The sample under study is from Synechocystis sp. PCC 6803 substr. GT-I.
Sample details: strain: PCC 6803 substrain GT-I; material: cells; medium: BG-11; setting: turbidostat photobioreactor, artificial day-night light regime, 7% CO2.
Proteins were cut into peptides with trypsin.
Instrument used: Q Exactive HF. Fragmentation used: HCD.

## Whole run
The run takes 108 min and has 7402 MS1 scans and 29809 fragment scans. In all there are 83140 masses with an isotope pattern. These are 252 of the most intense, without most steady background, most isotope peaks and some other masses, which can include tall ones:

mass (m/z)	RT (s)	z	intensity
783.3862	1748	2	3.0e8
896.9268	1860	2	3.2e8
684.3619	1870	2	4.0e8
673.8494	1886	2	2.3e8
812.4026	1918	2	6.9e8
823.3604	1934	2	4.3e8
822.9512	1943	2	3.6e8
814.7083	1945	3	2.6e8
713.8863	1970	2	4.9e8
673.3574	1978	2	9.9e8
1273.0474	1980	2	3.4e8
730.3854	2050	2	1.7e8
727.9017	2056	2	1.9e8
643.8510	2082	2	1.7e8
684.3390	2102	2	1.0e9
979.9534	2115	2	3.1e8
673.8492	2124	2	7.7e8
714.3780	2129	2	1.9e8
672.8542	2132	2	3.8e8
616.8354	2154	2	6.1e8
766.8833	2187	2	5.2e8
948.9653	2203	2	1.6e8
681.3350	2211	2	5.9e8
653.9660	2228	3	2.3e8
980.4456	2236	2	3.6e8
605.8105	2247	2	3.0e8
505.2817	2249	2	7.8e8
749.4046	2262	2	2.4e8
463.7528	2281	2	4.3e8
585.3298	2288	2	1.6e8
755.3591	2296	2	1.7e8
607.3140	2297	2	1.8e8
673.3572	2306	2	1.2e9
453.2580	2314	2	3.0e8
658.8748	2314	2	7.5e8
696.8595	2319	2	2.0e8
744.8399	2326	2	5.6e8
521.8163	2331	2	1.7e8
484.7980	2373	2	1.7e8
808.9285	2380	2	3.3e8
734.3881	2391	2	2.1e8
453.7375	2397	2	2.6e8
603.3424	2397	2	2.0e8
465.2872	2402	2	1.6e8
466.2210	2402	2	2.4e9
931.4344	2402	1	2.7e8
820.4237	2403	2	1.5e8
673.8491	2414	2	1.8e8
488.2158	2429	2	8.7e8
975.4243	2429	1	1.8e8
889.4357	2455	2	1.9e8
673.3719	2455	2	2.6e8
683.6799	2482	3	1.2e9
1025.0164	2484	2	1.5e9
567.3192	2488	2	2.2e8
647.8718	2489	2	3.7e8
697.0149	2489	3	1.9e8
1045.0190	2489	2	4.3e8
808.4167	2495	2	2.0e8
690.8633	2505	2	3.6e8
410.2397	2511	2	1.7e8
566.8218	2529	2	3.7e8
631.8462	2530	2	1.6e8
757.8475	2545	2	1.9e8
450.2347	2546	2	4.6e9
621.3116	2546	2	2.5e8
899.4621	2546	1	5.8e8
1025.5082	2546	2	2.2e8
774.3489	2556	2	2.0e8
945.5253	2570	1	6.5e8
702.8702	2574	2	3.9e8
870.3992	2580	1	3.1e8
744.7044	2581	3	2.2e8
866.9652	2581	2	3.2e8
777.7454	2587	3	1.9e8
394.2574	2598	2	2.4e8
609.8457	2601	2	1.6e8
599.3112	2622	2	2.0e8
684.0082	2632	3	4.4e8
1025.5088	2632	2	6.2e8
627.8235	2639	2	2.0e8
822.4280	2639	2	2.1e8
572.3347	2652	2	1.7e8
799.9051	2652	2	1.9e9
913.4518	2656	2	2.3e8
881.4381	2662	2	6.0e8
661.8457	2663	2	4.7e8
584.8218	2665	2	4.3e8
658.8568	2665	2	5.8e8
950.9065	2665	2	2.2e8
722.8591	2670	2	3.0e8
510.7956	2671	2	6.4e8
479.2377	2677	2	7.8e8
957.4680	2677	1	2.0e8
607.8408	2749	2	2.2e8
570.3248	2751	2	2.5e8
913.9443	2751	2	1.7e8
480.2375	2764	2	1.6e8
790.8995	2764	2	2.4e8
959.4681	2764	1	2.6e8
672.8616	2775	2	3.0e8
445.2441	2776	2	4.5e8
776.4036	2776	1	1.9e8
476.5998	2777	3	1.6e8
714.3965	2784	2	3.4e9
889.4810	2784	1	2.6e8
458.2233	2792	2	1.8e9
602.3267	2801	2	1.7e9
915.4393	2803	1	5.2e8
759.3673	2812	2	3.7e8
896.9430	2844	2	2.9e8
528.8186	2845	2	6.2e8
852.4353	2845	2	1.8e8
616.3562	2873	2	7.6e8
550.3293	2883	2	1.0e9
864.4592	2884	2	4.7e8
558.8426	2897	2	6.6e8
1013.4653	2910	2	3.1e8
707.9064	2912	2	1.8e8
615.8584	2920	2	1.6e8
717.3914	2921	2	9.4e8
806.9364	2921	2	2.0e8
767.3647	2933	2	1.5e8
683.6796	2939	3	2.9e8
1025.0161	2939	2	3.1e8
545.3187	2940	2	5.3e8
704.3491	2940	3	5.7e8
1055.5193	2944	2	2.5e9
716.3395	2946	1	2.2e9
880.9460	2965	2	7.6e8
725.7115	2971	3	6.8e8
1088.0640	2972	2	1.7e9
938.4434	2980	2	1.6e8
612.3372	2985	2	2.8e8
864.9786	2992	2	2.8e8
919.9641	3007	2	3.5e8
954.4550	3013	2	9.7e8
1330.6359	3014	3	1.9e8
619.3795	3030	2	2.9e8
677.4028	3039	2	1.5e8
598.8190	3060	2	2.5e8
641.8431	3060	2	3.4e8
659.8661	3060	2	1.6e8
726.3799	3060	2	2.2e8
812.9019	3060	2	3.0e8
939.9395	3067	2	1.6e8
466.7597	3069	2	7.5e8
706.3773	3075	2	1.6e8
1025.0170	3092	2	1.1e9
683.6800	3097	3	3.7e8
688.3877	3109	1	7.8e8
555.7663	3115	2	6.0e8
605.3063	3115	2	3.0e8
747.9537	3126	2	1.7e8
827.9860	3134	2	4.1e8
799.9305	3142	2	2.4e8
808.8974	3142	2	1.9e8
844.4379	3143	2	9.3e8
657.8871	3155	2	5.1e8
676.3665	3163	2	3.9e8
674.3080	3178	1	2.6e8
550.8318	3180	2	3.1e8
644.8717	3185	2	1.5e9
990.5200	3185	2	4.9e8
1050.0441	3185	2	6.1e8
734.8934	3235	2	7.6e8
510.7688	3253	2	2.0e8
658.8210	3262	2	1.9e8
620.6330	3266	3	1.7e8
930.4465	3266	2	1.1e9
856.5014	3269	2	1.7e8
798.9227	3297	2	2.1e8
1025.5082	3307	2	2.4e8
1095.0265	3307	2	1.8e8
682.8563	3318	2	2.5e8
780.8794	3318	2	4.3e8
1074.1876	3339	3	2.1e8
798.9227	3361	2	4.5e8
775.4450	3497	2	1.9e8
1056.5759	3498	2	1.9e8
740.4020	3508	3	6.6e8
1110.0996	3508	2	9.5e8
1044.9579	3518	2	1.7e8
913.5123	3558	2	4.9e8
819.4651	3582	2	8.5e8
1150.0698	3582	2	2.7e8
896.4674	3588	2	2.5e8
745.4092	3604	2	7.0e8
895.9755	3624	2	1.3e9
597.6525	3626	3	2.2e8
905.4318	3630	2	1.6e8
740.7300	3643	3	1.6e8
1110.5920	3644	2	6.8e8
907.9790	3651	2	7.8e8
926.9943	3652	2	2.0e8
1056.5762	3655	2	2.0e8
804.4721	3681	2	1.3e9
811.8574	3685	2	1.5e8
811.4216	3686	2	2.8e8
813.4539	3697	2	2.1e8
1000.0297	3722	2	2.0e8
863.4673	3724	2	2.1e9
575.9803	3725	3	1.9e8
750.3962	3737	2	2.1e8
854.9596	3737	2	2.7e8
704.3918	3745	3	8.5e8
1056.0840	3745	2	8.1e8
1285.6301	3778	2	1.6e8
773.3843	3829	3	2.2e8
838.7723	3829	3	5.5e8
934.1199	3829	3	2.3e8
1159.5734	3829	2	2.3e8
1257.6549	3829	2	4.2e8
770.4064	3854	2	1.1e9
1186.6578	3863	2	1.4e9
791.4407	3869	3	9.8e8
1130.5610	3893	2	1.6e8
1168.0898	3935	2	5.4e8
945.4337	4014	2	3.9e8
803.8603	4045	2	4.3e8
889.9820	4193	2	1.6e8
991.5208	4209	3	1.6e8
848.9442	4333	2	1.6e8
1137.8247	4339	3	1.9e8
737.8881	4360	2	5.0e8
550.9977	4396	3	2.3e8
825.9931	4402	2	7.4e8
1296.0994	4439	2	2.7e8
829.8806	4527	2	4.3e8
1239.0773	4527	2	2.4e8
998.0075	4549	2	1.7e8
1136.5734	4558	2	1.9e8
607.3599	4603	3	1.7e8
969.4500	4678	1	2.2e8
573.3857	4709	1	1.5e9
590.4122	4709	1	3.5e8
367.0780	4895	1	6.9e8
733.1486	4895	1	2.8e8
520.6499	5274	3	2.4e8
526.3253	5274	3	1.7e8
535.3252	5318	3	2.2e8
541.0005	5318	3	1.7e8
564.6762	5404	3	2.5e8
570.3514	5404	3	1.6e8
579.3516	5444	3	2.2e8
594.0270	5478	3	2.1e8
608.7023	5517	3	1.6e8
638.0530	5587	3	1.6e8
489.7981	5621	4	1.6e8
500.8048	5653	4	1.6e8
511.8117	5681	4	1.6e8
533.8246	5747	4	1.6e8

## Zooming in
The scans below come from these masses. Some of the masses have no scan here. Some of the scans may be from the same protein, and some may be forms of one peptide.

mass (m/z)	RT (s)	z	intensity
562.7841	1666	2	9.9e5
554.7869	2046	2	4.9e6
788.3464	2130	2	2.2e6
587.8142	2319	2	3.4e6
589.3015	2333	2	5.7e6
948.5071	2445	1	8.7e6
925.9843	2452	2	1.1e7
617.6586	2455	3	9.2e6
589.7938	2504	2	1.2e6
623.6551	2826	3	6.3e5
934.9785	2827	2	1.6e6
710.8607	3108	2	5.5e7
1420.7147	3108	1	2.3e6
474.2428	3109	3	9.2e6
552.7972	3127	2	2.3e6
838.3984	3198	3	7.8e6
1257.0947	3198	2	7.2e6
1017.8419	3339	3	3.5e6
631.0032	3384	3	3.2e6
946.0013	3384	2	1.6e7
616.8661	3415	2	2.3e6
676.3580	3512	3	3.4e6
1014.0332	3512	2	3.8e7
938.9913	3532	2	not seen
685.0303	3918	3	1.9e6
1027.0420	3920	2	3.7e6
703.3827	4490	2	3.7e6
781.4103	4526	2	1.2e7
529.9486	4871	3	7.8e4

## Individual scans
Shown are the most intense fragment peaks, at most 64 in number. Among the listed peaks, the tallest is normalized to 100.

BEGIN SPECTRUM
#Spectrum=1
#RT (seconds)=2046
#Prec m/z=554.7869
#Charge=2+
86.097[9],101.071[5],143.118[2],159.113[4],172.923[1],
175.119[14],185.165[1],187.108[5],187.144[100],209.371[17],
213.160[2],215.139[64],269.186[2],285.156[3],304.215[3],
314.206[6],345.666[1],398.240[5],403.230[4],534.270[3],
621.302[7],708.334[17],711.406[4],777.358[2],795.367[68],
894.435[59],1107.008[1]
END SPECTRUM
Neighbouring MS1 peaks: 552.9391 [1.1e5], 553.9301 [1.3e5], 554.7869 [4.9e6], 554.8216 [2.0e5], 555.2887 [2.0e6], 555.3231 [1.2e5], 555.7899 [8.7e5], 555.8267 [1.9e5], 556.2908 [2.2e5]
Peptide candidates:
- TLVSSSMIDR [0.99]
Source protein: Phosphoglucomutase (pgm, P74643)
Interpreted peaks: 175.12 is y1, 403.23 is y3, 534.27 is y4, 621.30 is y5, 708.33 is y6, 795.37 is y7, 894.44 is y8, 215.14 is b2, 314.21 is b3, 345.67 is y6-H2O²⁺, 777.36 is y7-H2O, 187.14 is a2, 159.11 is int(VS-CO), 185.17 is int(LV-CO), 187.11 is int(VS), 213.16 is int(LV), 86.10 is imm(L/I)

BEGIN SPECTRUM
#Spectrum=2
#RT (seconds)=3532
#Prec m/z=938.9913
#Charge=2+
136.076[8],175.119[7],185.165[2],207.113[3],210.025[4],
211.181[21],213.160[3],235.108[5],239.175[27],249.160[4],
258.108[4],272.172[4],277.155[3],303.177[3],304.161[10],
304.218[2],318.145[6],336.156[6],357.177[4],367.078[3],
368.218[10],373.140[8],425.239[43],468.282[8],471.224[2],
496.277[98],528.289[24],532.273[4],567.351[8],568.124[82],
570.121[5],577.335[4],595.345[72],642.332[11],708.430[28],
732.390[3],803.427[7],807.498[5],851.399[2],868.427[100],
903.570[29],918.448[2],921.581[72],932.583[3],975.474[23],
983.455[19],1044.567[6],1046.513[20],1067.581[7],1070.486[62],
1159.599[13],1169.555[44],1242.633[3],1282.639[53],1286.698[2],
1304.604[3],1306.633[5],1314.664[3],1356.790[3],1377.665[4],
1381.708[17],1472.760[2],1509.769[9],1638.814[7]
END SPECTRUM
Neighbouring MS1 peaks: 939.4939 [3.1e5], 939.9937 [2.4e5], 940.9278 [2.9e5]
Peptide candidates:
- [Delta:H(2)C(2)]-VLEGAVLVSDPENPQQR [0.90]
Source protein: Sll1892 protein (sll1892, P74107)
Interpreted peaks: 175.12 is y1, 303.18 is y2, 528.29 is y4, 642.33 is y5, 868.43 is y7, 983.46 is y8, 1070.49 is y9, 1169.56 is y10, 1282.64 is y11, 1381.71 is y12, 1509.77 is y14, 1638.81 is y15, 239.18 is b2, 368.22 is b3, 425.24 is b4, 496.28 is b5, 595.35 is b6, 708.43 is b7, 807.50 is b8, 851.40 is y7-NH3, 577.34 is b6-H2O, 211.18 is a2, 468.28 is a5, 567.35 is a6, 185.17 is int(VL-CO), 213.16 is int(VL), 258.11 is int(EGA), 357.18 is int(EGAV)

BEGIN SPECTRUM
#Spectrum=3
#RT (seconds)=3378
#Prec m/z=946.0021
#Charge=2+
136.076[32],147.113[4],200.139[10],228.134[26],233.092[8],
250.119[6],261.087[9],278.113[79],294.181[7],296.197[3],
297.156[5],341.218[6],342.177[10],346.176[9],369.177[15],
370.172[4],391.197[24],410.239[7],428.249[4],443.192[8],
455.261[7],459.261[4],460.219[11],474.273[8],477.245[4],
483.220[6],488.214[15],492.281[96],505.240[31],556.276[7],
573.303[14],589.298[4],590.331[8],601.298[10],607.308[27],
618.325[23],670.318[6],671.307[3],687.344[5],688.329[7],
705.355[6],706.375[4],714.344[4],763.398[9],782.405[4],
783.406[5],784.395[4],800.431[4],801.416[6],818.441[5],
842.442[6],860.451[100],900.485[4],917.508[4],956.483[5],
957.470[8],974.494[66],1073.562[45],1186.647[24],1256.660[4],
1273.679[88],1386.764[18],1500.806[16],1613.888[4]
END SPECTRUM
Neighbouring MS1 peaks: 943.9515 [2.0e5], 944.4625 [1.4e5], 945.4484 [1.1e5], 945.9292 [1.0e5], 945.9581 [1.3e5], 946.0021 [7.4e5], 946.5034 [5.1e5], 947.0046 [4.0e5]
Peptide candidates:
- YNLNISLVNPGVDPTFK [0.99]
Source protein: Phosphoglucomutase (pgm, P74643)
Interpreted peaks: 147.11 is y1, 294.18 is y2, 492.28 is y4, 607.31 is y5, 706.38 is y6, 763.40 is y7, 860.45 is y8, 974.49 is y9, 1073.56 is y10, 1186.65 is y11, 1273.68 is y12, 1386.76 is y13, 1500.81 is y14, 1613.89 is y15, 278.11 is b2, 391.20 is b3, 505.24 is b4, 618.33 is b5, 705.36 is b6, 818.44 is b7, 917.51 is b8, 474.27 is y4-H2O, 589.30 is y5-H2O, 842.44 is y8-H2O, 956.48 is y9-H2O, 957.47 is y9-NH3, 1256.66 is y12-NH3, 261.09 is b2-NH3, 488.21 is b4-NH3, 601.30 is b5-NH3, 687.34 is b6-H2O, 688.33 is b6-NH3, 800.43 is b7-H2O, 801.42 is b7-NH3, 900.49 is b8-NH3, 250.12 is a2, 477.25 is a4, 590.33 is a5, 200.14 is int(NL-CO), 228.13 is int(NL), 341.22 is int(LNI), 342.18 is int(NLN), 346.18 is int(PTF), 369.18 is int(PGVD), 428.25 is int(LNIS), 455.26 is int(NLNI), 136.08 is imm(Y)

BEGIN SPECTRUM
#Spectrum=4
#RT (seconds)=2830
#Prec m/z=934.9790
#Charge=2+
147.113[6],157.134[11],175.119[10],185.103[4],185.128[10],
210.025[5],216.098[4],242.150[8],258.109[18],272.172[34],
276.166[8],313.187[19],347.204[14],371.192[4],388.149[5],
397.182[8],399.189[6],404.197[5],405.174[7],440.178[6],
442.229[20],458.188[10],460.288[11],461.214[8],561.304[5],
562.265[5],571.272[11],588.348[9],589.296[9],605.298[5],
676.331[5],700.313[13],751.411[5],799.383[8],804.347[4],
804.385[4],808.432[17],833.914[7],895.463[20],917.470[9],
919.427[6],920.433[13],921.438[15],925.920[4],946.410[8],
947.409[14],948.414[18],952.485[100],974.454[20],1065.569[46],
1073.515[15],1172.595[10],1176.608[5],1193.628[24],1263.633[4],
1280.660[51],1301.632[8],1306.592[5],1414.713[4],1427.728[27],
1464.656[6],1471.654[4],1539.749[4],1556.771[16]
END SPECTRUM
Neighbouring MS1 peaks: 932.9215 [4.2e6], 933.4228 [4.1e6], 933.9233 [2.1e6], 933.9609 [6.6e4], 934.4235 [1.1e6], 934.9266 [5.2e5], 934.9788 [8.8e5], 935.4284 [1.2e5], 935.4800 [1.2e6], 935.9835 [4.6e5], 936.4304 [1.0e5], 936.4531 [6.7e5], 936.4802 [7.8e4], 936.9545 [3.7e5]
Peptide candidates:
- ALQEFSQLGSGYQLATR [0.99]
Source protein: Transcription-repair-coupling factor (mfd, Q55750)
Interpreted peaks: 175.12 is y1, 276.17 is y2, 347.20 is y3, 460.29 is y4, 588.35 is y5, 751.41 is y6, 808.43 is y7, 895.46 is y8, 952.49 is y9, 1065.57 is y10, 1193.63 is y11, 1280.66 is y12, 1427.73 is y13, 1556.77 is y14, 185.13 is b2, 313.19 is b3, 442.23 is b4, 589.30 is b5, 676.33 is b6, 804.39 is b7, 917.47 is b8, 1176.61 is y11-NH3, 1263.63 is y12-NH3, 1539.75 is y14-NH3, 833.91 is y15-H2O²⁺, 157.13 is a2, 561.30 is a5, 216.10 is int(SQ), 242.15 is int(LQ), 258.11 is int(QE), 371.19 is int(LQE), 405.17 is int(QEF)

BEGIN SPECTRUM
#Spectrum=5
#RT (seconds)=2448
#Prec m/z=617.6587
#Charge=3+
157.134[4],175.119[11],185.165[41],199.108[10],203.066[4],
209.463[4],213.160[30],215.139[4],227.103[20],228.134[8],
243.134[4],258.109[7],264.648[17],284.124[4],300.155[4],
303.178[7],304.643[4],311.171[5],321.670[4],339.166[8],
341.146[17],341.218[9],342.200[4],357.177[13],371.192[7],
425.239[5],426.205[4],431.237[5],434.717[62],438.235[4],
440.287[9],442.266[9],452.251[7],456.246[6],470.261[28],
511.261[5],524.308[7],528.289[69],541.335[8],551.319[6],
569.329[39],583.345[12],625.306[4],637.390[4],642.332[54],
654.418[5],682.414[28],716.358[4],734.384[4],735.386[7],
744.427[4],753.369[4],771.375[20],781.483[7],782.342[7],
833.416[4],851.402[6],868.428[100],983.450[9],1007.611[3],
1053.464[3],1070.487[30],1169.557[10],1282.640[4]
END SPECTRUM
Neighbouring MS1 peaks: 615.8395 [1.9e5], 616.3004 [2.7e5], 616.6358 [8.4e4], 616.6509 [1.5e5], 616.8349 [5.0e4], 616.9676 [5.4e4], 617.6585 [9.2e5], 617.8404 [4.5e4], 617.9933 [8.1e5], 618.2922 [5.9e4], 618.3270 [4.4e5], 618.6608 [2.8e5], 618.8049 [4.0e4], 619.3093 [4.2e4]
Compared with scan 2, the neutral mass is about 26.01 Da lighter. The peaks in common include that scan's y2, y4, y5, y7, y8, y9, y10 and y11. Moved by the same mass: that scan's b2 to 213.16, b3 to 342.20, b5 to 470.26, b6 to 569.33, b7 to 682.41.
Peptide candidates:
- VLEGAVLVSDPENPQQR [0.99]
Source protein: Sll1892 protein (sll1892, P74107)
Interpreted peaks: 175.12 is y1, 303.18 is y2, 431.24 is y3, 528.29 is y4, 264.65 is y4²⁺, 642.33 is y5, 321.67 is y5²⁺, 771.38 is y6, 868.43 is y7, 434.72 is y7²⁺, 983.45 is y8, 1070.49 is y9, 1169.56 is y10, 1282.64 is y11, 213.16 is b2, 342.20 is b3, 470.26 is b5, 569.33 is b6, 682.41 is b7, 781.48 is b8, 511.26 is y4-NH3, 625.31 is y5-NH3, 753.37 is y6-H2O, 851.40 is y7-NH3, 426.21 is y7-NH3²⁺, 1053.46 is y9-NH3, 452.25 is b5-H2O, 551.32 is b6-H2O, 185.17 is a2, 442.27 is a5, 541.34 is a6, 654.42 is a7, 199.11 is int(PE-CO), 203.07 is int(SD), 215.14 is int(LE-CO), 227.10 is int(PE), 228.13 is int(GAV), 243.13 is int(LE), 258.11 is int(EGA), 300.16 is int(LEG), 341.15 is int(PEN), 341.22 is int(GAVL), 357.18 is int(EGAV), 371.19 is int(LEGA)

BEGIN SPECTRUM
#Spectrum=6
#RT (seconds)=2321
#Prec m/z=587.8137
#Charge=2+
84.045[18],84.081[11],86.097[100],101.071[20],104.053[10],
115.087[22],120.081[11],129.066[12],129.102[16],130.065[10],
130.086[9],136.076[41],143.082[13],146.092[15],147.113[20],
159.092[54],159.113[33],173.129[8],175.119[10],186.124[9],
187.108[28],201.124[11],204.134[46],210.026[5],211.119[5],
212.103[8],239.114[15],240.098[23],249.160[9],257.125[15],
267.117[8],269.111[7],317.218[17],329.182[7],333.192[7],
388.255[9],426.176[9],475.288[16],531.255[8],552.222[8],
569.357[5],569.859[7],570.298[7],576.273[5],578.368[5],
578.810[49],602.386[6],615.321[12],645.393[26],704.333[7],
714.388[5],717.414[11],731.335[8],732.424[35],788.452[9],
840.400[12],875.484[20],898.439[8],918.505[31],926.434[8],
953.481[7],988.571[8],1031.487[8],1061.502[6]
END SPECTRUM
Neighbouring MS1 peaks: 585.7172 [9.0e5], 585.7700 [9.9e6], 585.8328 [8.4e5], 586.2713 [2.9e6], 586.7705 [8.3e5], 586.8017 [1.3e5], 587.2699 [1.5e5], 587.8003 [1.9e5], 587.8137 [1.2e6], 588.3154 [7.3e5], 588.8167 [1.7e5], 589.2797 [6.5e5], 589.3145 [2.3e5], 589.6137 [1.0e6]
Peptide candidates:
- QQWSGLSAIGK [0.99]
Source protein: Phosphoglucomutase (pgm, P74643)
Interpreted peaks: 147.11 is y1, 204.13 is y2, 317.22 is y3, 388.26 is y4, 475.29 is y5, 645.39 is y7, 732.42 is y8, 918.51 is y9, 257.13 is b2, 129.10 is y1-H2O, 130.09 is y1-NH3, 186.12 is y2-H2O, 187.11 is y2-NH3, 239.11 is b2-H2O, 240.10 is b2-NH3, 426.18 is b3-NH3, 840.40 is b8-H2O, 953.48 is b9-H2O, 101.07 is a1, 578.81 is precursor-H2O²⁺, 173.13 is int(LS-CO), 201.12 is int(LS), 329.18 is int(GLSA), 84.05 is imm(Q-NH3), 84.08 is imm(K-NH3), 86.10 is imm(L/I), 159.09 is imm(W)

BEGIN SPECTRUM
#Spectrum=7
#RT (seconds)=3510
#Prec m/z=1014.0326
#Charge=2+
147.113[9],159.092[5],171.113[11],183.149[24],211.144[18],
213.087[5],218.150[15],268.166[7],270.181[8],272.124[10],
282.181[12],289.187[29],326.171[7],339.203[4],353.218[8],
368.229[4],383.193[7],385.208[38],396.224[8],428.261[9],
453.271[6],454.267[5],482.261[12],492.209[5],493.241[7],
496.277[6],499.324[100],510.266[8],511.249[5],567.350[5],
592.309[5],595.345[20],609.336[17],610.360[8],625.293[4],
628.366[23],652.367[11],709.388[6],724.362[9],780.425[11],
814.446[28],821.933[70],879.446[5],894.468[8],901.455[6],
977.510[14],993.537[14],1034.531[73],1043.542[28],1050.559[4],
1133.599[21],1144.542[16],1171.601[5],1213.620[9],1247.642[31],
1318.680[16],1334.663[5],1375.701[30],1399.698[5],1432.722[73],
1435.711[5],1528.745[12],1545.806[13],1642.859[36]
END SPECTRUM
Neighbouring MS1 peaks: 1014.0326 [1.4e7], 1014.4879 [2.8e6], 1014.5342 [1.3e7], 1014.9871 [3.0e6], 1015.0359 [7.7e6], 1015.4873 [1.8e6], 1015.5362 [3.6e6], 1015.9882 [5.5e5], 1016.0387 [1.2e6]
Peptide candidates:
- LGVDPLGGANVGYWEPIAAK [0.99]
Source protein: Phosphoglucomutase (pgm, P74643)
Interpreted peaks: 147.11 is y1, 218.15 is y2, 289.19 is y3, 499.32 is y5, 628.37 is y6, 814.45 is y7, 977.51 is y8, 1034.53 is y9, 1133.60 is y10, 1247.64 is y11, 1318.68 is y12, 1375.70 is y13, 1432.72 is y14, 1545.81 is y15, 1642.86 is y16, 821.93 is y16²⁺, 879.45 is y17²⁺, 171.11 is b2, 270.18 is b3, 385.21 is b4, 482.26 is b5, 595.35 is b6, 652.37 is b7, 709.39 is b8, 780.43 is b9, 894.47 is b10, 993.54 is b11, 1050.56 is b12, 1213.62 is b13, 1399.70 is b14, 1528.75 is b15, 610.36 is y6-H2O, 454.27 is a5, 567.35 is a6, 183.15 is int(PL-CO), 211.14 is int(PL), 213.09 is int(DP), 268.17 is int(PLG), 272.12 is int(GVD), 282.18 is int(PIA), 326.17 is int(DPL), 353.22 is int(PIAA), 383.19 is int(DPLG), 396.22 is int(PLGGA), 510.27 is int(PLGGAN), 159.09 is imm(W)

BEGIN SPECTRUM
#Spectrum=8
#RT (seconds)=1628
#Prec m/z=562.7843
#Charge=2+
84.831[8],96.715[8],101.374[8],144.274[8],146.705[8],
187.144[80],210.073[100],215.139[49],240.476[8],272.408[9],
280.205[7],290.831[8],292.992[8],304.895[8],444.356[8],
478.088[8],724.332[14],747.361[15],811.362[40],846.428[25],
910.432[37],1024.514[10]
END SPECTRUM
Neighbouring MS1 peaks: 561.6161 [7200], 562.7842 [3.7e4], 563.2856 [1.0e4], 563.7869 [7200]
Against scan 1, this peptide measures about 15.99 Da heavier. Shared peaks include scan 1's b2. Moved by the same mass: that scan's y6 to 724.33, y7 to 811.36, y8 to 910.43.
Peptide candidates:
- TLVSSSM[Oxidation]IDR [0.90]
Source protein: Phosphoglucomutase (pgm, P74643)
Interpreted peaks: 724.33 is y6, 811.36 is y7, 910.43 is y8, 215.14 is b2, 747.36 is y7-CH4SO, 846.43 is y8-CH4SO, 187.14 is a2

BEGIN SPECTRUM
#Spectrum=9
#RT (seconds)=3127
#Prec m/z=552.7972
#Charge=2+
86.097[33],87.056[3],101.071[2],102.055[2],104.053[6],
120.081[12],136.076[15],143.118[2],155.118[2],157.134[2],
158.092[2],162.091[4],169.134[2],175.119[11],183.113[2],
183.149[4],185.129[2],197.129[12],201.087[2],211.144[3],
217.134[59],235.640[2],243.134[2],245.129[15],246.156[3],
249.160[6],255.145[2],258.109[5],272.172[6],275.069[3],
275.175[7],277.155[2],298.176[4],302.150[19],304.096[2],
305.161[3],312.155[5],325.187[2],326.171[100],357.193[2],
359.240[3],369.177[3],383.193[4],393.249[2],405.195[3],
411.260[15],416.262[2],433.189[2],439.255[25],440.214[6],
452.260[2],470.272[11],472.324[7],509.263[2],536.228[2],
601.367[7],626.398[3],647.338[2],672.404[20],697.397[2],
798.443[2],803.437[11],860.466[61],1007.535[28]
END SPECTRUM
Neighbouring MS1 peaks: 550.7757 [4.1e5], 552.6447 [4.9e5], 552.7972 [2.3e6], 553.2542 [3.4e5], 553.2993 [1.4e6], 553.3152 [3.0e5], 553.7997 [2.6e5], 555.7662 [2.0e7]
Peptide candidates:
- PFGMAELLAR [0.99]
Source protein: OmpR subfamily (sll0789, Q55942)
Interpreted peaks: 175.12 is y1, 246.16 is y2, 359.24 is y3, 472.32 is y4, 601.37 is y5, 672.40 is y6, 803.44 is y7, 860.47 is y8, 1007.54 is y9, 245.13 is b2, 302.15 is b3, 433.19 is b4, 158.09 is y1-NH3, 217.13 is a2, 405.20 is a4, 157.13 is int(LA-CO), 185.13 is int(LA), 201.09 is int(AE), 243.13 is int(EL), 86.10 is imm(L/I), 102.06 is imm(E), 104.05 is imm(M), 120.08 is imm(F)

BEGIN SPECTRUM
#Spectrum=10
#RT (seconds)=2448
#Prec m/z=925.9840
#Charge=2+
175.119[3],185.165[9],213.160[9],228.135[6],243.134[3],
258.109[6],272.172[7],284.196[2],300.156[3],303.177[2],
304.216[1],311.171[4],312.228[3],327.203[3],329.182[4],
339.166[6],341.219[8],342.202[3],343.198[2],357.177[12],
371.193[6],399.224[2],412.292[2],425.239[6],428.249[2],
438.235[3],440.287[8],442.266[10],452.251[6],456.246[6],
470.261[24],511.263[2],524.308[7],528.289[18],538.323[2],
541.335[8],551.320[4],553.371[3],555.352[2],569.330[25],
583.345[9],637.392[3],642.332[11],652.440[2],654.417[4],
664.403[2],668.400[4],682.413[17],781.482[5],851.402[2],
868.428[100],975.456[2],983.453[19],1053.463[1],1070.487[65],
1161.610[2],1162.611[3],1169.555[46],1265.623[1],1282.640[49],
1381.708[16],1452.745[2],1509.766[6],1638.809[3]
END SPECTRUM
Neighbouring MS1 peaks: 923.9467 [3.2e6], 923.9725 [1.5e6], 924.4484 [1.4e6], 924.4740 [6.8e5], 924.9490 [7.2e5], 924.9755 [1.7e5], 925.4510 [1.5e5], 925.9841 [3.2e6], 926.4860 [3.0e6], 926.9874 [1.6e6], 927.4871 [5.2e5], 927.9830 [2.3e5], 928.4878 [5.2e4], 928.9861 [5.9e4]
Same neutral mass as scan 5, at another charge and at about the same time. The peaks in common include scan 5's y2, y4, y5, y7, y8, y9, y10 and y11.
Peptide candidates:
- VLEGAVLVSDPENPQQR [0.99]
Source protein: Sll1892 protein (sll1892, P74107)
Interpreted peaks: 175.12 is y1, 303.18 is y2, 528.29 is y4, 642.33 is y5, 868.43 is y7, 983.45 is y8, 1070.49 is y9, 1169.56 is y10, 1282.64 is y11, 1381.71 is y12, 1452.75 is y13, 1509.77 is y14, 1638.81 is y15, 213.16 is b2, 342.20 is b3, 399.22 is b4, 470.26 is b5, 569.33 is b6, 682.41 is b7, 781.48 is b8, 511.26 is y4-NH3, 851.40 is y7-NH3, 1053.46 is y9-NH3, 1265.62 is y11-NH3, 452.25 is b5-H2O, 551.32 is b6-H2O, 664.40 is b7-H2O, 185.17 is a2, 442.27 is a5, 541.34 is a6, 654.42 is a7, 228.14 is int(GAV), 243.13 is int(LE), 258.11 is int(EGA), 284.20 is int(AVL), 300.16 is int(LEG), 312.23 is int(VLV), 341.22 is int(GAVL), 357.18 is int(EGAV), 371.19 is int(LEGA)

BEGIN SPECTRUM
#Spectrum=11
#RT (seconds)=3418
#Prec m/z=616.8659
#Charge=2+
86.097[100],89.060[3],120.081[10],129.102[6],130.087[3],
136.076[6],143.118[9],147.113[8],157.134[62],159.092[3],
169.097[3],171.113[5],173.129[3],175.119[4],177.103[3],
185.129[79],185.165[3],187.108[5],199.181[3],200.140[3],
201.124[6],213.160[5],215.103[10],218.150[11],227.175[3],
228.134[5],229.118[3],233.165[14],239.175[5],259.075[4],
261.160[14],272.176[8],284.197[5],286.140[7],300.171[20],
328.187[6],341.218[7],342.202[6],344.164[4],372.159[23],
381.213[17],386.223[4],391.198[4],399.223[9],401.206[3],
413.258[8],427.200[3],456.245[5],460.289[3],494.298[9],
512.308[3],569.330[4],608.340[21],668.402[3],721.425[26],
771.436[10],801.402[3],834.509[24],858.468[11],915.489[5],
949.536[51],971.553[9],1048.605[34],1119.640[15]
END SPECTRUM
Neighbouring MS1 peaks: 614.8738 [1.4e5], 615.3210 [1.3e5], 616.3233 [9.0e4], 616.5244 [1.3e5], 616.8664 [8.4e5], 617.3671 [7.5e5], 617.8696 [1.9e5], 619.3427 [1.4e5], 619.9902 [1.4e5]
Peptide candidates:
- LAVDLLNLYAK [0.99]
Source protein: Transcription-repair-coupling factor (mfd, Q55750)
Interpreted peaks: 147.11 is y1, 218.15 is y2, 381.21 is y3, 494.30 is y4, 608.34 is y5, 721.43 is y6, 834.51 is y7, 949.54 is y8, 1048.61 is y9, 1119.64 is y10, 185.13 is b2, 284.20 is b3, 399.22 is b4, 512.31 is b5, 129.10 is y1-H2O, 130.09 is y1-NH3, 200.14 is y2-H2O, 201.12 is y2-NH3, 157.13 is a2, 143.12 is int(AV-CO), 171.11 is int(AV), 187.11 is int(VD-CO), 199.18 is int(LL-CO), 215.10 is int(VD), 227.18 is int(LL), 228.13 is int(LN), 229.12 is int(DL), 286.14 is int(AVD), 328.19 is int(VDL), 341.22 is int(LLN), 342.20 is int(DLL), 391.20 is int(NLY), 456.25 is int(DLLN), 86.10 is imm(L/I), 136.08 is imm(Y)

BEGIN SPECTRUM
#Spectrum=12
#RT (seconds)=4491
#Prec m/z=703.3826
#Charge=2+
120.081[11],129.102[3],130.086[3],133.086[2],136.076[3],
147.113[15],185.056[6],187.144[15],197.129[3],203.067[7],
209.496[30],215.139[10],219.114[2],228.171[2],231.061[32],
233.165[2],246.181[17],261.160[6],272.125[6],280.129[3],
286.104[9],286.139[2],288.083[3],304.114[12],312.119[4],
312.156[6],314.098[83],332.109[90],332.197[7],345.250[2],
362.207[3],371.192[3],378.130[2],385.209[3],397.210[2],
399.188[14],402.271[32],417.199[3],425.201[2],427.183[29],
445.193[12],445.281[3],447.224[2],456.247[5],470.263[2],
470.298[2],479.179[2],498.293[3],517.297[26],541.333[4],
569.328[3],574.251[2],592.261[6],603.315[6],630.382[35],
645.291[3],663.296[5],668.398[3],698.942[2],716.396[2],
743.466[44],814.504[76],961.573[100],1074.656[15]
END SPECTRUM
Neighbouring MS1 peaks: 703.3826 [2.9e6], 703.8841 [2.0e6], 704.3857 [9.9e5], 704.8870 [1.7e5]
Peptide candidates:
- DDTLFALIDGVVK [0.99]
Source protein: Large ribosomal subunit protein bL27 (rpmA, P74267)
Interpreted peaks: 147.11 is y1, 246.18 is y2, 345.25 is y3, 402.27 is y4, 517.30 is y5, 630.38 is y6, 743.47 is y7, 814.50 is y8, 961.57 is y9, 1074.66 is y10, 231.06 is b2, 332.11 is b3, 445.19 is b4, 592.26 is b5, 663.30 is b6, 129.10 is y1-H2O, 130.09 is y1-NH3, 228.17 is y2-H2O, 314.10 is b3-H2O, 427.18 is b4-H2O, 574.25 is b5-H2O, 645.29 is b6-H2O, 203.07 is a2, 304.11 is a3, 417.20 is a4, 187.14 is int(TL-CO), 197.13 is int(TL-H2O), 215.14 is int(TL), 219.11 is int(FA), 233.17 is int(LF-CO), 261.16 is int(LF), 272.13 is int(DGV), 286.14 is int(IDG), 332.20 is int(LFA), 362.21 is int(TLF), 371.19 is int(DGVV), 385.21 is int(IDGV), 445.28 is int(LFAL), 120.08 is imm(F)

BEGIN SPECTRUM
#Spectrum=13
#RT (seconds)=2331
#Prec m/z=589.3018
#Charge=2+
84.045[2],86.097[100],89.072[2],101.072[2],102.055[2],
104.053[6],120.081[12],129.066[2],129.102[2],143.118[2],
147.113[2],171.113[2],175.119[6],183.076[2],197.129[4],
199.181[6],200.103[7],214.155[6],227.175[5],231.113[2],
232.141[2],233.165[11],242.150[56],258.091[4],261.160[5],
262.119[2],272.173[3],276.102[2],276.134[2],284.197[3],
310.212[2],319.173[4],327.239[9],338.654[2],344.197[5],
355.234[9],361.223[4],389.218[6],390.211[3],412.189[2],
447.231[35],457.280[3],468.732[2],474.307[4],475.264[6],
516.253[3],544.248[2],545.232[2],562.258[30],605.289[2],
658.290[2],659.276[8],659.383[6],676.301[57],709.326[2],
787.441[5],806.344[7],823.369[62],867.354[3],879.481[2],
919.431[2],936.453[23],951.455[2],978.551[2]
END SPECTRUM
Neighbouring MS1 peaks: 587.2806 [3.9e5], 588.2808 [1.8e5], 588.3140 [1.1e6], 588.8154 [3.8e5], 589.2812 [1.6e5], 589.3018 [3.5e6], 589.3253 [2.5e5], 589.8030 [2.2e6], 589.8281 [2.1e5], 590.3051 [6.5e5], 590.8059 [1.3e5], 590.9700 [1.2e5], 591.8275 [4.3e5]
Peptide candidates:
- AGILFNN[Deamidated]GASGR [0.99]
Source protein: Sll1892 protein (sll1892, P74107)
Interpreted peaks: 175.12 is y1, 232.14 is y2, 319.17 is y3, 390.21 is y4, 447.23 is y5, 562.26 is y6, 676.30 is y7, 338.65 is y7²⁺, 823.37 is y8, 412.19 is y8²⁺, 936.45 is y9, 468.73 is y9²⁺, 129.07 is b2, 242.15 is b3, 355.23 is b4, 544.25 is y6-H2O, 545.23 is y6-NH3, 658.29 is y7-H2O, 659.28 is y7-NH3, 806.34 is y8-NH3, 919.43 is y9-NH3, 101.07 is a2, 214.16 is a3, 327.24 is a4, 143.12 is int(GI-CO), 171.11 is int(GI), 199.18 is int(IL-CO), 227.18 is int(IL), 233.17 is int(LF-CO), 261.16 is int(LF), 262.12 is int(FN), 284.20 is int(GIL), 86.10 is imm(L/I), 120.08 is imm(F)

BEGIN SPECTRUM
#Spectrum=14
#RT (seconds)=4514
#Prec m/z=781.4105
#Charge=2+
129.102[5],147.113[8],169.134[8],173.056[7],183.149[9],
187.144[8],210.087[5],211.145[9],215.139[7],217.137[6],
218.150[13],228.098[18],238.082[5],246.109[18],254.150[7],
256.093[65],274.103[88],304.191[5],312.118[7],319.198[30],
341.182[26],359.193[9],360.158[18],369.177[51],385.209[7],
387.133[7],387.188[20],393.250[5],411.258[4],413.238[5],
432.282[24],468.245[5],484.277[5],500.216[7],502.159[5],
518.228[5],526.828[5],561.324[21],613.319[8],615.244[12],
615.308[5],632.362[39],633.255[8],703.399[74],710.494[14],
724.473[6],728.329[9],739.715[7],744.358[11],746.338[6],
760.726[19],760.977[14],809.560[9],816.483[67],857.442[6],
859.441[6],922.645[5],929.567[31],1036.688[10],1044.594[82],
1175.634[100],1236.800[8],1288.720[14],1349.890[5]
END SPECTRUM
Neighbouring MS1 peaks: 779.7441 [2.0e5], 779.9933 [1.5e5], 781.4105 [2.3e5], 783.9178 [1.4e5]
Peptide candidates:
- DGTIMDLLAAEITAK [0.99]
Source protein: Phosphoglucomutase (pgm, P74643)
Interpreted peaks: 147.11 is y1, 218.15 is y2, 319.20 is y3, 432.28 is y4, 561.32 is y5, 632.36 is y6, 703.40 is y7, 816.48 is y8, 929.57 is y9, 1044.59 is y10, 1175.63 is y11, 1288.72 is y12, 173.06 is b2, 274.10 is b3, 387.19 is b4, 518.23 is b5, 633.26 is b6, 746.34 is b7, 129.10 is y1-H2O, 256.09 is b3-H2O, 369.18 is b4-H2O, 500.22 is b5-H2O, 615.24 is b6-H2O, 728.33 is b7-H2O, 246.11 is a3, 359.19 is a4, 187.14 is int(TI-CO), 215.14 is int(TI), 360.16 is int(IMD), 385.21 is int(LAAE), 413.24 is int(DLLA)

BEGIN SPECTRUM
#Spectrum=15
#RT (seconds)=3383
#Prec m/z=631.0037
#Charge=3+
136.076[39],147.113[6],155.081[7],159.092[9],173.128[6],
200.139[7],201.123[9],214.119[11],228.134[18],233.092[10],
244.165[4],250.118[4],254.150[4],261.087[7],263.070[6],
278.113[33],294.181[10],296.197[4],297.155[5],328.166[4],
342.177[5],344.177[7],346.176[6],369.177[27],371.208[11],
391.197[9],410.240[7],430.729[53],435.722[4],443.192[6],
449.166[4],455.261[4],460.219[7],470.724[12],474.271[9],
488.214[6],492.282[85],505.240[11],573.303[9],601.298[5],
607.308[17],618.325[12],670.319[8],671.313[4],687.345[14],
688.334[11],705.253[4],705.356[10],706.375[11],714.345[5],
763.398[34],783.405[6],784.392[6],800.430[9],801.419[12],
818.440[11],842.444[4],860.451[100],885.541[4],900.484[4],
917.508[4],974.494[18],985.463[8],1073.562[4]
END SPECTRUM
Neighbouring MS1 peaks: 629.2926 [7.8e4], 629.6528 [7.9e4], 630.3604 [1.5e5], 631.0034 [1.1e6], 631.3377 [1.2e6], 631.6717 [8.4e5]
The same neutral mass as scan 3, at another charge and at about the same time. The peaks in common include scan 3's y2, y4, y5, y6, y7, y8, y9 and y10.
Peptide candidates:
- YNLNISLVNPGVDPTFK [0.99]
Source protein: Phosphoglucomutase (pgm, P74643)
Interpreted peaks: 147.11 is y1, 294.18 is y2, 492.28 is y4, 607.31 is y5, 706.38 is y6, 763.40 is y7, 860.45 is y8, 430.73 is y8²⁺, 974.49 is y9, 1073.56 is y10, 278.11 is b2, 391.20 is b3, 505.24 is b4, 618.33 is b5, 705.36 is b6, 818.44 is b7, 917.51 is b8, 474.27 is y4-H2O, 842.44 is y8-H2O, 261.09 is b2-NH3, 488.21 is b4-NH3, 601.30 is b5-NH3, 687.35 is b6-H2O, 688.33 is b6-NH3, 800.43 is b7-H2O, 801.42 is b7-NH3, 900.48 is b8-NH3, 250.12 is a2, 155.08 is int(PG), 173.13 is int(IS-CO), 200.14 is int(NL-CO), 201.12 is int(IS), 214.12 is int(VN), 228.13 is int(NL), 254.15 is int(PGV), 328.17 is int(PTF-H2O), 342.18 is int(NLN), 346.18 is int(PTF), 369.18 is int(PGVD), 455.26 is int(NLNI), 136.08 is imm(Y)

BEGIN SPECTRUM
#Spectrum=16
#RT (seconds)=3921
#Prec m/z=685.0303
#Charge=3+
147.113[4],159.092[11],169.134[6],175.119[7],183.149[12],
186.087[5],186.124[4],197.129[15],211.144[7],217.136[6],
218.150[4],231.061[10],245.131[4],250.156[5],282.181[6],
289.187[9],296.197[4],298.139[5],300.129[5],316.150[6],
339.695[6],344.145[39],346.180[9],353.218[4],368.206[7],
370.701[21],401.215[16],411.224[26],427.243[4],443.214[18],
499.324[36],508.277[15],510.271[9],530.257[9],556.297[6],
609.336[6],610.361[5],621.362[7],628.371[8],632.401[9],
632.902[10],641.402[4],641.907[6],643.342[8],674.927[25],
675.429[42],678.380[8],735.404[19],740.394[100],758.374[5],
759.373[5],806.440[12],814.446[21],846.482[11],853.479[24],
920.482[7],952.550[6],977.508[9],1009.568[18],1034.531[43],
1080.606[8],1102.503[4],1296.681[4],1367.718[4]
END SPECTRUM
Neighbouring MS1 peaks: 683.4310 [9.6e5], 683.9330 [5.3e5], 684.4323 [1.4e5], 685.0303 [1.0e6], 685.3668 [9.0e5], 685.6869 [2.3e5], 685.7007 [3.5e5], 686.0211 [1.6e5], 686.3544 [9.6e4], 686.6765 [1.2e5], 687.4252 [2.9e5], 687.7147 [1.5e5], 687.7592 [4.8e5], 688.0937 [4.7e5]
Relative to scan 7, this peptide measures about 26.02 Da heavier. The peaks in common include scan 7's y1, y2, y3, y5, y6, y7, y8 and y9. Moved by the same mass: that scan's b2 to 197.13, b3 to 296.20, b4 to 411.22, b5 to 508.28, b6 to 621.36.
Peptide candidates:
- [Delta:H(2)C(2)]-LGVDPLGGANVGYWEPIAAK [0.85]
Source protein: Phosphoglucomutase (pgm, P74643)
Interpreted peaks: 147.11 is y1, 218.15 is y2, 289.19 is y3, 499.32 is y5, 628.37 is y6, 814.45 is y7, 977.51 is y8, 1034.53 is y9, 197.13 is b2, 296.20 is b3, 411.22 is b4, 508.28 is b5, 621.36 is b6, 678.38 is b7, 735.40 is b8, 806.44 is b9, 920.48 is b10, 610.36 is y6-H2O, 169.13 is a2, 186.09 is int(GGA), 282.18 is int(PIA), 300.13 is int(GGAN), 353.22 is int(PIAA), 510.27 is int(PLGGAN), 159.09 is imm(W)

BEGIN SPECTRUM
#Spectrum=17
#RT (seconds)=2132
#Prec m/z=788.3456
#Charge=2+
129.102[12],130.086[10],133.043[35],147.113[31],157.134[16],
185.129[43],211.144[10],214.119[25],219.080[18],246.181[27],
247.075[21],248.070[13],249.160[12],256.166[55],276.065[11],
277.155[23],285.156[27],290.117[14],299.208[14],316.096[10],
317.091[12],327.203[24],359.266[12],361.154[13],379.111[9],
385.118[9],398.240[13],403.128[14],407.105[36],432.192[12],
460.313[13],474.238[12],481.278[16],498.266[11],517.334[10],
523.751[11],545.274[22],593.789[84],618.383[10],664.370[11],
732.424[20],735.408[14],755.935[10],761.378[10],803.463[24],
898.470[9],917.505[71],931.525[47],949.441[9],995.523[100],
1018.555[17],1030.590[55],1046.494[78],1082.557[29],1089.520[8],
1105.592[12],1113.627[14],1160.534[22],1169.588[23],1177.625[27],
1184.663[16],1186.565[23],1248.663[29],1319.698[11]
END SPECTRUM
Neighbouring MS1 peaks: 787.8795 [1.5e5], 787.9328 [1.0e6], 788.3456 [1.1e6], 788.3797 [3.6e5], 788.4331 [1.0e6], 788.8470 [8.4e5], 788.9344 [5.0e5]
Peptide candidates:
- MDC[Carbamidomethyl]SSPYAM[Oxidation]ASLVK [0.99]
Source protein: Phosphoglucomutase (pgm, P74643)
Interpreted peaks: 147.11 is y1, 246.18 is y2, 359.27 is y3, 517.33 is y5, 664.37 is y6, 735.41 is y7, 898.47 is y8, 995.52 is y9, 498.27 is y9²⁺, 1082.56 is y10, 1169.59 is y11, 247.08 is b2, 407.11 is b3, 129.10 is y1-H2O, 130.09 is y1-NH3, 931.53 is y9-CH4SO, 1018.56 is y10-CH4SO, 1105.59 is y11-CH4SO, 219.08 is a2, 379.11 is a3, 290.12 is int(AM[Oxidation]A), 133.04 is imm(C(cam))
Probably co-isolated: IAAAAM[Oxidation]INANSATIVK/2 at m/z 787.93, with 185.13 is b2, 256.17 is b3, 327.20 is b4, 398.24 is b5, 460.31 is y4, 545.27 is b6, 618.38 is y6, 732.42 is y7, 803.46 is y8, 917.51 is y9, 1030.59 is y10, 1177.63 is y11, 1248.66 is y12, 1319.70 is y13

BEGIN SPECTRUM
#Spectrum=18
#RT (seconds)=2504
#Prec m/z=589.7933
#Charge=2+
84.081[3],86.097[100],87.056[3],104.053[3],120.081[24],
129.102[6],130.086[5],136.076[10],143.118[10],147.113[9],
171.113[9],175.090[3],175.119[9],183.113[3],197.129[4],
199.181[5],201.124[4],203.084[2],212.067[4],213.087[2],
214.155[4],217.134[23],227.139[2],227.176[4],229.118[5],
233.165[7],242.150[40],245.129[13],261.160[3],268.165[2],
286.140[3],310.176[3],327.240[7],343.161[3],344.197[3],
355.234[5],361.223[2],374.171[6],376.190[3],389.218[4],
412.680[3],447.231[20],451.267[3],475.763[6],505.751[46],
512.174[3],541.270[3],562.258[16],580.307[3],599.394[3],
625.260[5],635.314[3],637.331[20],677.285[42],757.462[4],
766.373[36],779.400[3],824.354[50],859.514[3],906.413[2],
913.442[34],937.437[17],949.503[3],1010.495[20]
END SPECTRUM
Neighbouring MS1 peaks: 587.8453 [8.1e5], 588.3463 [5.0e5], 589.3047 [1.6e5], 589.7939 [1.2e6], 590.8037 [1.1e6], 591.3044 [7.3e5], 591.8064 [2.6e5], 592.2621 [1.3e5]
Against scan 13, the neutral mass is about 0.98 Da heavier. The peaks in common include scan 13's b3, b4, y1, y5 and y6. Shifted by that mass, divided by the ion's charge: scan 13's y7 to 677.29, y8 to 824.35, y8²⁺ to 412.68, y9 to 937.44.
Peptide candidates:
- AGILFN[Deamidated]N[Deamidated]GASGR [0.99]
Source protein: Sll1892 protein (sll1892, P74107)
Interpreted peaks: 175.12 is y1, 447.23 is y5, 562.26 is y6, 677.29 is y7, 824.35 is y8, 412.68 is y8²⁺, 937.44 is y9, 242.15 is b3, 355.23 is b4, 214.16 is a3, 327.24 is a4, 143.12 is int(GI-CO), 171.11 is int(GI), 199.18 is int(IL-CO), 227.18 is int(IL), 233.17 is int(LF-CO), 261.16 is int(LF), 376.19 is int(LFN[Deamidated]), 86.10 is imm(L/I), 120.08 is imm(F)

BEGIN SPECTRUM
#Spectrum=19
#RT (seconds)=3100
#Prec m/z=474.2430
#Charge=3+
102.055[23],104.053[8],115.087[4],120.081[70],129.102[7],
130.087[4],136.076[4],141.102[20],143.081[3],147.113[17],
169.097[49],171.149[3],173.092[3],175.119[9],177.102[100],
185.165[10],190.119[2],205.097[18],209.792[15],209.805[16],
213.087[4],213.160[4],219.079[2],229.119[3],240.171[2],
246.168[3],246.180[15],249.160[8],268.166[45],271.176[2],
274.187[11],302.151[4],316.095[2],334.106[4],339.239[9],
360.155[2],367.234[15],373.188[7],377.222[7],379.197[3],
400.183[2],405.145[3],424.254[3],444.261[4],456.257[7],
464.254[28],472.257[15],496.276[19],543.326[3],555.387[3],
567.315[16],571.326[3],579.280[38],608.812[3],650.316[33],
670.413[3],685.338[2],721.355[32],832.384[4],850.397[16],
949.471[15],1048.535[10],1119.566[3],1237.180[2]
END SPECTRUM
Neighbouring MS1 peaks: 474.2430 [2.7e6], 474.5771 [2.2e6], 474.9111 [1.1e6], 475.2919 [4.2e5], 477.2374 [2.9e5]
Peptide candidates:
- GFPAVVEAADSMVK [0.99]
Source protein: Carboxysome shell protein CcmK1 (ccmK1, P72760) (or a close relative)
Interpreted peaks: 147.11 is y1, 246.18 is y2, 377.22 is y3, 464.25 is y4, 579.28 is y5, 650.32 is y6, 721.36 is y7, 850.40 is y8, 949.47 is y9, 1048.54 is y10, 1119.57 is y11, 608.81 is y12²⁺, 205.10 is b2, 302.15 is b3, 373.19 is b4, 472.26 is b5, 571.33 is b6, 129.10 is y1-H2O, 130.09 is y1-NH3, 832.38 is y8-H2O, 177.10 is a2, 444.26 is a5, 543.33 is a6, 115.09 is int(AA-CO), 141.10 is int(PA-CO), 143.08 is int(AA), 169.10 is int(PA), 219.08 is int(SM), 229.12 is int(VE), 268.17 is int(PAV), 316.10 is int(DSM-H2O), 334.11 is int(DSM), 367.23 is int(PAVV), 405.15 is int(ADSM), 496.28 is int(PAVVE), 567.32 is int(PAVVEA), 102.06 is imm(E), 104.05 is imm(M), 120.08 is imm(F)

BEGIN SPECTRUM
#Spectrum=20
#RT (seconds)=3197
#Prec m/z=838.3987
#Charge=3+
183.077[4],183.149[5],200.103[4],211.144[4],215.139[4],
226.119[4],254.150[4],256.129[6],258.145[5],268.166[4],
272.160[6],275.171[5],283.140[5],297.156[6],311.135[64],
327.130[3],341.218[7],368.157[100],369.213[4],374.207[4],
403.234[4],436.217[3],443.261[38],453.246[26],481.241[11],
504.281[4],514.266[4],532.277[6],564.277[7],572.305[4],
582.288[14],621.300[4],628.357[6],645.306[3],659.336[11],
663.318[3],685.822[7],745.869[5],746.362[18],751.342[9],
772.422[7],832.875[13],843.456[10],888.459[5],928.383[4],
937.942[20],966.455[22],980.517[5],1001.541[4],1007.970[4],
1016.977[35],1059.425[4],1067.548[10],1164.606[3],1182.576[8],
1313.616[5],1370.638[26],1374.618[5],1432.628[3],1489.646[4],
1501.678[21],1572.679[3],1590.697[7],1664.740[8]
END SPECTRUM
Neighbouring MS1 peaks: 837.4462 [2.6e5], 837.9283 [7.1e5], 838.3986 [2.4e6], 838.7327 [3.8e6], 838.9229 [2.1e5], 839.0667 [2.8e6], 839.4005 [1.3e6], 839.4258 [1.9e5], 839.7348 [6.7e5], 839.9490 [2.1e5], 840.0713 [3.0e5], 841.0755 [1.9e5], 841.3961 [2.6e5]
Peptide candidates:
- [Gln->pyro-Glu]-QAQGITGPLYMGMDSHALSEPAQK [0.99]
Source protein: Phosphoglucomutase (pgm, P74643)
Interpreted peaks: 275.17 is y2, 443.26 is y4, 572.31 is y5, 659.34 is y6, 772.42 is y7, 843.46 is y8, 980.52 is y9, 1067.55 is y10, 1182.58 is y11, 1313.62 is y12, 1370.64 is y13, 685.82 is y13²⁺, 1501.68 is y14, 751.34 is y14²⁺, 1664.74 is y15, 832.88 is y15²⁺, 937.94 is y17²⁺, 966.46 is y18²⁺, 1016.98 is y19²⁺, 183.08 is b2, 311.14 is b3, 368.16 is b4, 481.24 is b5, 582.29 is b6, 258.15 is y2-NH3, 1007.97 is y19-H2O²⁺, 564.28 is b6-H2O, 621.30 is b7-H2O, 283.14 is a3, 453.25 is a5, 183.15 is int(PL-CO), 200.10 is int(AQ), 211.14 is int(PL), 215.14 is int(IT), 254.15 is int(GIT-H2O), 256.13 is int(TGP), 268.17 is int(GPL), 272.16 is int(GIT), 297.16 is int(PAQ), 369.21 is int(ITGP), 374.21 is int(PLY)

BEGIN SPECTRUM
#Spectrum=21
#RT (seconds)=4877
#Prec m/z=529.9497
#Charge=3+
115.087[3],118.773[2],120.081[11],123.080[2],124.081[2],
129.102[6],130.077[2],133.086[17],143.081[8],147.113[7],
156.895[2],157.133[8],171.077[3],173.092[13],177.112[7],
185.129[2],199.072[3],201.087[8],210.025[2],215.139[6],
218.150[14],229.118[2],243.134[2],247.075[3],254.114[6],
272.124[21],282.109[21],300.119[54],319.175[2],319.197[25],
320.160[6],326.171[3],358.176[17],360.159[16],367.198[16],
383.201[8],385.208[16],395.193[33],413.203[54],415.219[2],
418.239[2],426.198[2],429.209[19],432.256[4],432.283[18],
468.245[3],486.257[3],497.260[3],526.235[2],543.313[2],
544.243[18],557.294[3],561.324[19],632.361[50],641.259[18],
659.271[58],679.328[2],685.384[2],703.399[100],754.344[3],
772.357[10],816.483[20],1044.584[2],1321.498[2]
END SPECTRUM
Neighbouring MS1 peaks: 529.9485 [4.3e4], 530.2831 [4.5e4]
Compared with scan 14, this peptide measures about 26.02 Da heavier. The peaks in common include scan 14's y2, y3, y4, y5, y6, y7, y8 and y10. Moved by the same mass: that scan's b2 to 199.07, b3 to 300.12, b4 to 413.20, b5 to 544.24, b6 to 659.27.
Peptide candidates:
- [Delta:H(2)C(2)]-DGTIMDLLAAEITAK [0.90]
Source protein: Phosphoglucomutase (pgm, P74643)
Interpreted peaks: 147.11 is y1, 218.15 is y2, 319.20 is y3, 432.28 is y4, 561.32 is y5, 632.36 is y6, 703.40 is y7, 816.48 is y8, 1044.58 is y10, 199.07 is b2, 300.12 is b3, 413.20 is b4, 544.24 is b5, 659.27 is b6, 772.36 is b7, 129.10 is y1-H2O, 543.31 is y5-H2O, 685.38 is y7-H2O, 282.11 is b3-H2O, 395.19 is b4-H2O, 526.24 is b5-H2O, 641.26 is b6-H2O, 754.34 is b7-H2O, 171.08 is a2, 272.12 is a3, 385.21 is a4, 115.09 is int(AA-CO), 143.08 is int(AA), 157.13 is int(LA-CO), 173.09 is int(TA), 185.13 is int(LA), 201.09 is int(AE), 215.14 is int(TI), 229.12 is int(DL), 243.13 is int(EI), 247.08 is int(MD), 360.16 is int(IMD), 415.22 is int(AEIT)

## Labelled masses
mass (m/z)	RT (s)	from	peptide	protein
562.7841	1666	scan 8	TLVSSSM[Oxidation]IDR	pgm
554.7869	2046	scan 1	TLVSSSMIDR	pgm
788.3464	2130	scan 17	MDC[Carbamidomethyl]SSPYAM[Oxidation]ASLVK	pgm
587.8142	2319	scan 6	QQWSGLSAIGK	pgm
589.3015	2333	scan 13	AGILFNN[Deamidated]GASGR	Sll1892 protein (P74107)
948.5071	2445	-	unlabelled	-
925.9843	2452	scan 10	VLEGAVLVSDPENPQQR	Sll1892 protein (P74107)
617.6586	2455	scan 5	VLEGAVLVSDPENPQQR	Sll1892 protein (P74107)
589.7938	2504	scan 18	AGILFN[Deamidated]N[Deamidated]GASGR	Sll1892 protein (P74107)
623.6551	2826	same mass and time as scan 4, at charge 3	ALQEFSQLGSGYQLATR	mfd
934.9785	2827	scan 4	ALQEFSQLGSGYQLATR	mfd
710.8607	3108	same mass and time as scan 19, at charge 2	GFPAVVEAADSMVK	ccmK1 (or a close relative)
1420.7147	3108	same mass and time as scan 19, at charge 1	GFPAVVEAADSMVK	ccmK1 (or a close relative)
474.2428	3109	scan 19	GFPAVVEAADSMVK	ccmK1 (or a close relative)
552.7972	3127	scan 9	PFGMAELLAR	OmpR subfamily (Q55942)
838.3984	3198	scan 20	[Gln->pyro-Glu]-QAQGITGPLYMGMDSHALSEPAQK	pgm
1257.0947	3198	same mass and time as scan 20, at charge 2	[Gln->pyro-Glu]-QAQGITGPLYMGMDSHALSEPAQK	pgm
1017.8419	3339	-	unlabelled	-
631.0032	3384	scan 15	YNLNISLVNPGVDPTFK	pgm
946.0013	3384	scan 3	YNLNISLVNPGVDPTFK	pgm
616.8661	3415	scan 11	LAVDLLNLYAK	mfd
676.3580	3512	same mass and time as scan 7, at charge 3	LGVDPLGGANVGYWEPIAAK	pgm
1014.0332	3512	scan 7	LGVDPLGGANVGYWEPIAAK	pgm
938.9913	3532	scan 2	[Delta:H(2)C(2)]-VLEGAVLVSDPENPQQR	Sll1892 protein (P74107)
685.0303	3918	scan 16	[Delta:H(2)C(2)]-LGVDPLGGANVGYWEPIAAK	pgm
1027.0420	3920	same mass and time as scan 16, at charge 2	[Delta:H(2)C(2)]-LGVDPLGGANVGYWEPIAAK	pgm
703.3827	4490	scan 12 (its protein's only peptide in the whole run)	DDTLFALIDGVVK	rpmA (rests on one peptide)
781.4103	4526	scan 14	DGTIMDLLAAEITAK	pgm
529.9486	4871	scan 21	[Delta:H(2)C(2)]-DGTIMDLLAAEITAK	pgm

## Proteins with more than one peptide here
- Scans 1, 3, 6, 7, 8, 14, 15, 16, 17, 20 and 21: 7 peptides of Phosphoglucomutase (pgm, P74643). These scans cover residues 91-114, 253-289, 301-314, 360-380 and 433-447 of its 567 residues.
- Scans 2, 5, 10, 13 and 18: 2 peptides of Sll1892 protein (sll1892, P74107). These scans cover residues 78-89 and 145-161 of its 248 residues.
- Scans 4 and 11: 2 peptides of Transcription-repair-coupling factor (mfd, Q55750). These scans cover residues 609-619 and 978-994 of its 1199 residues.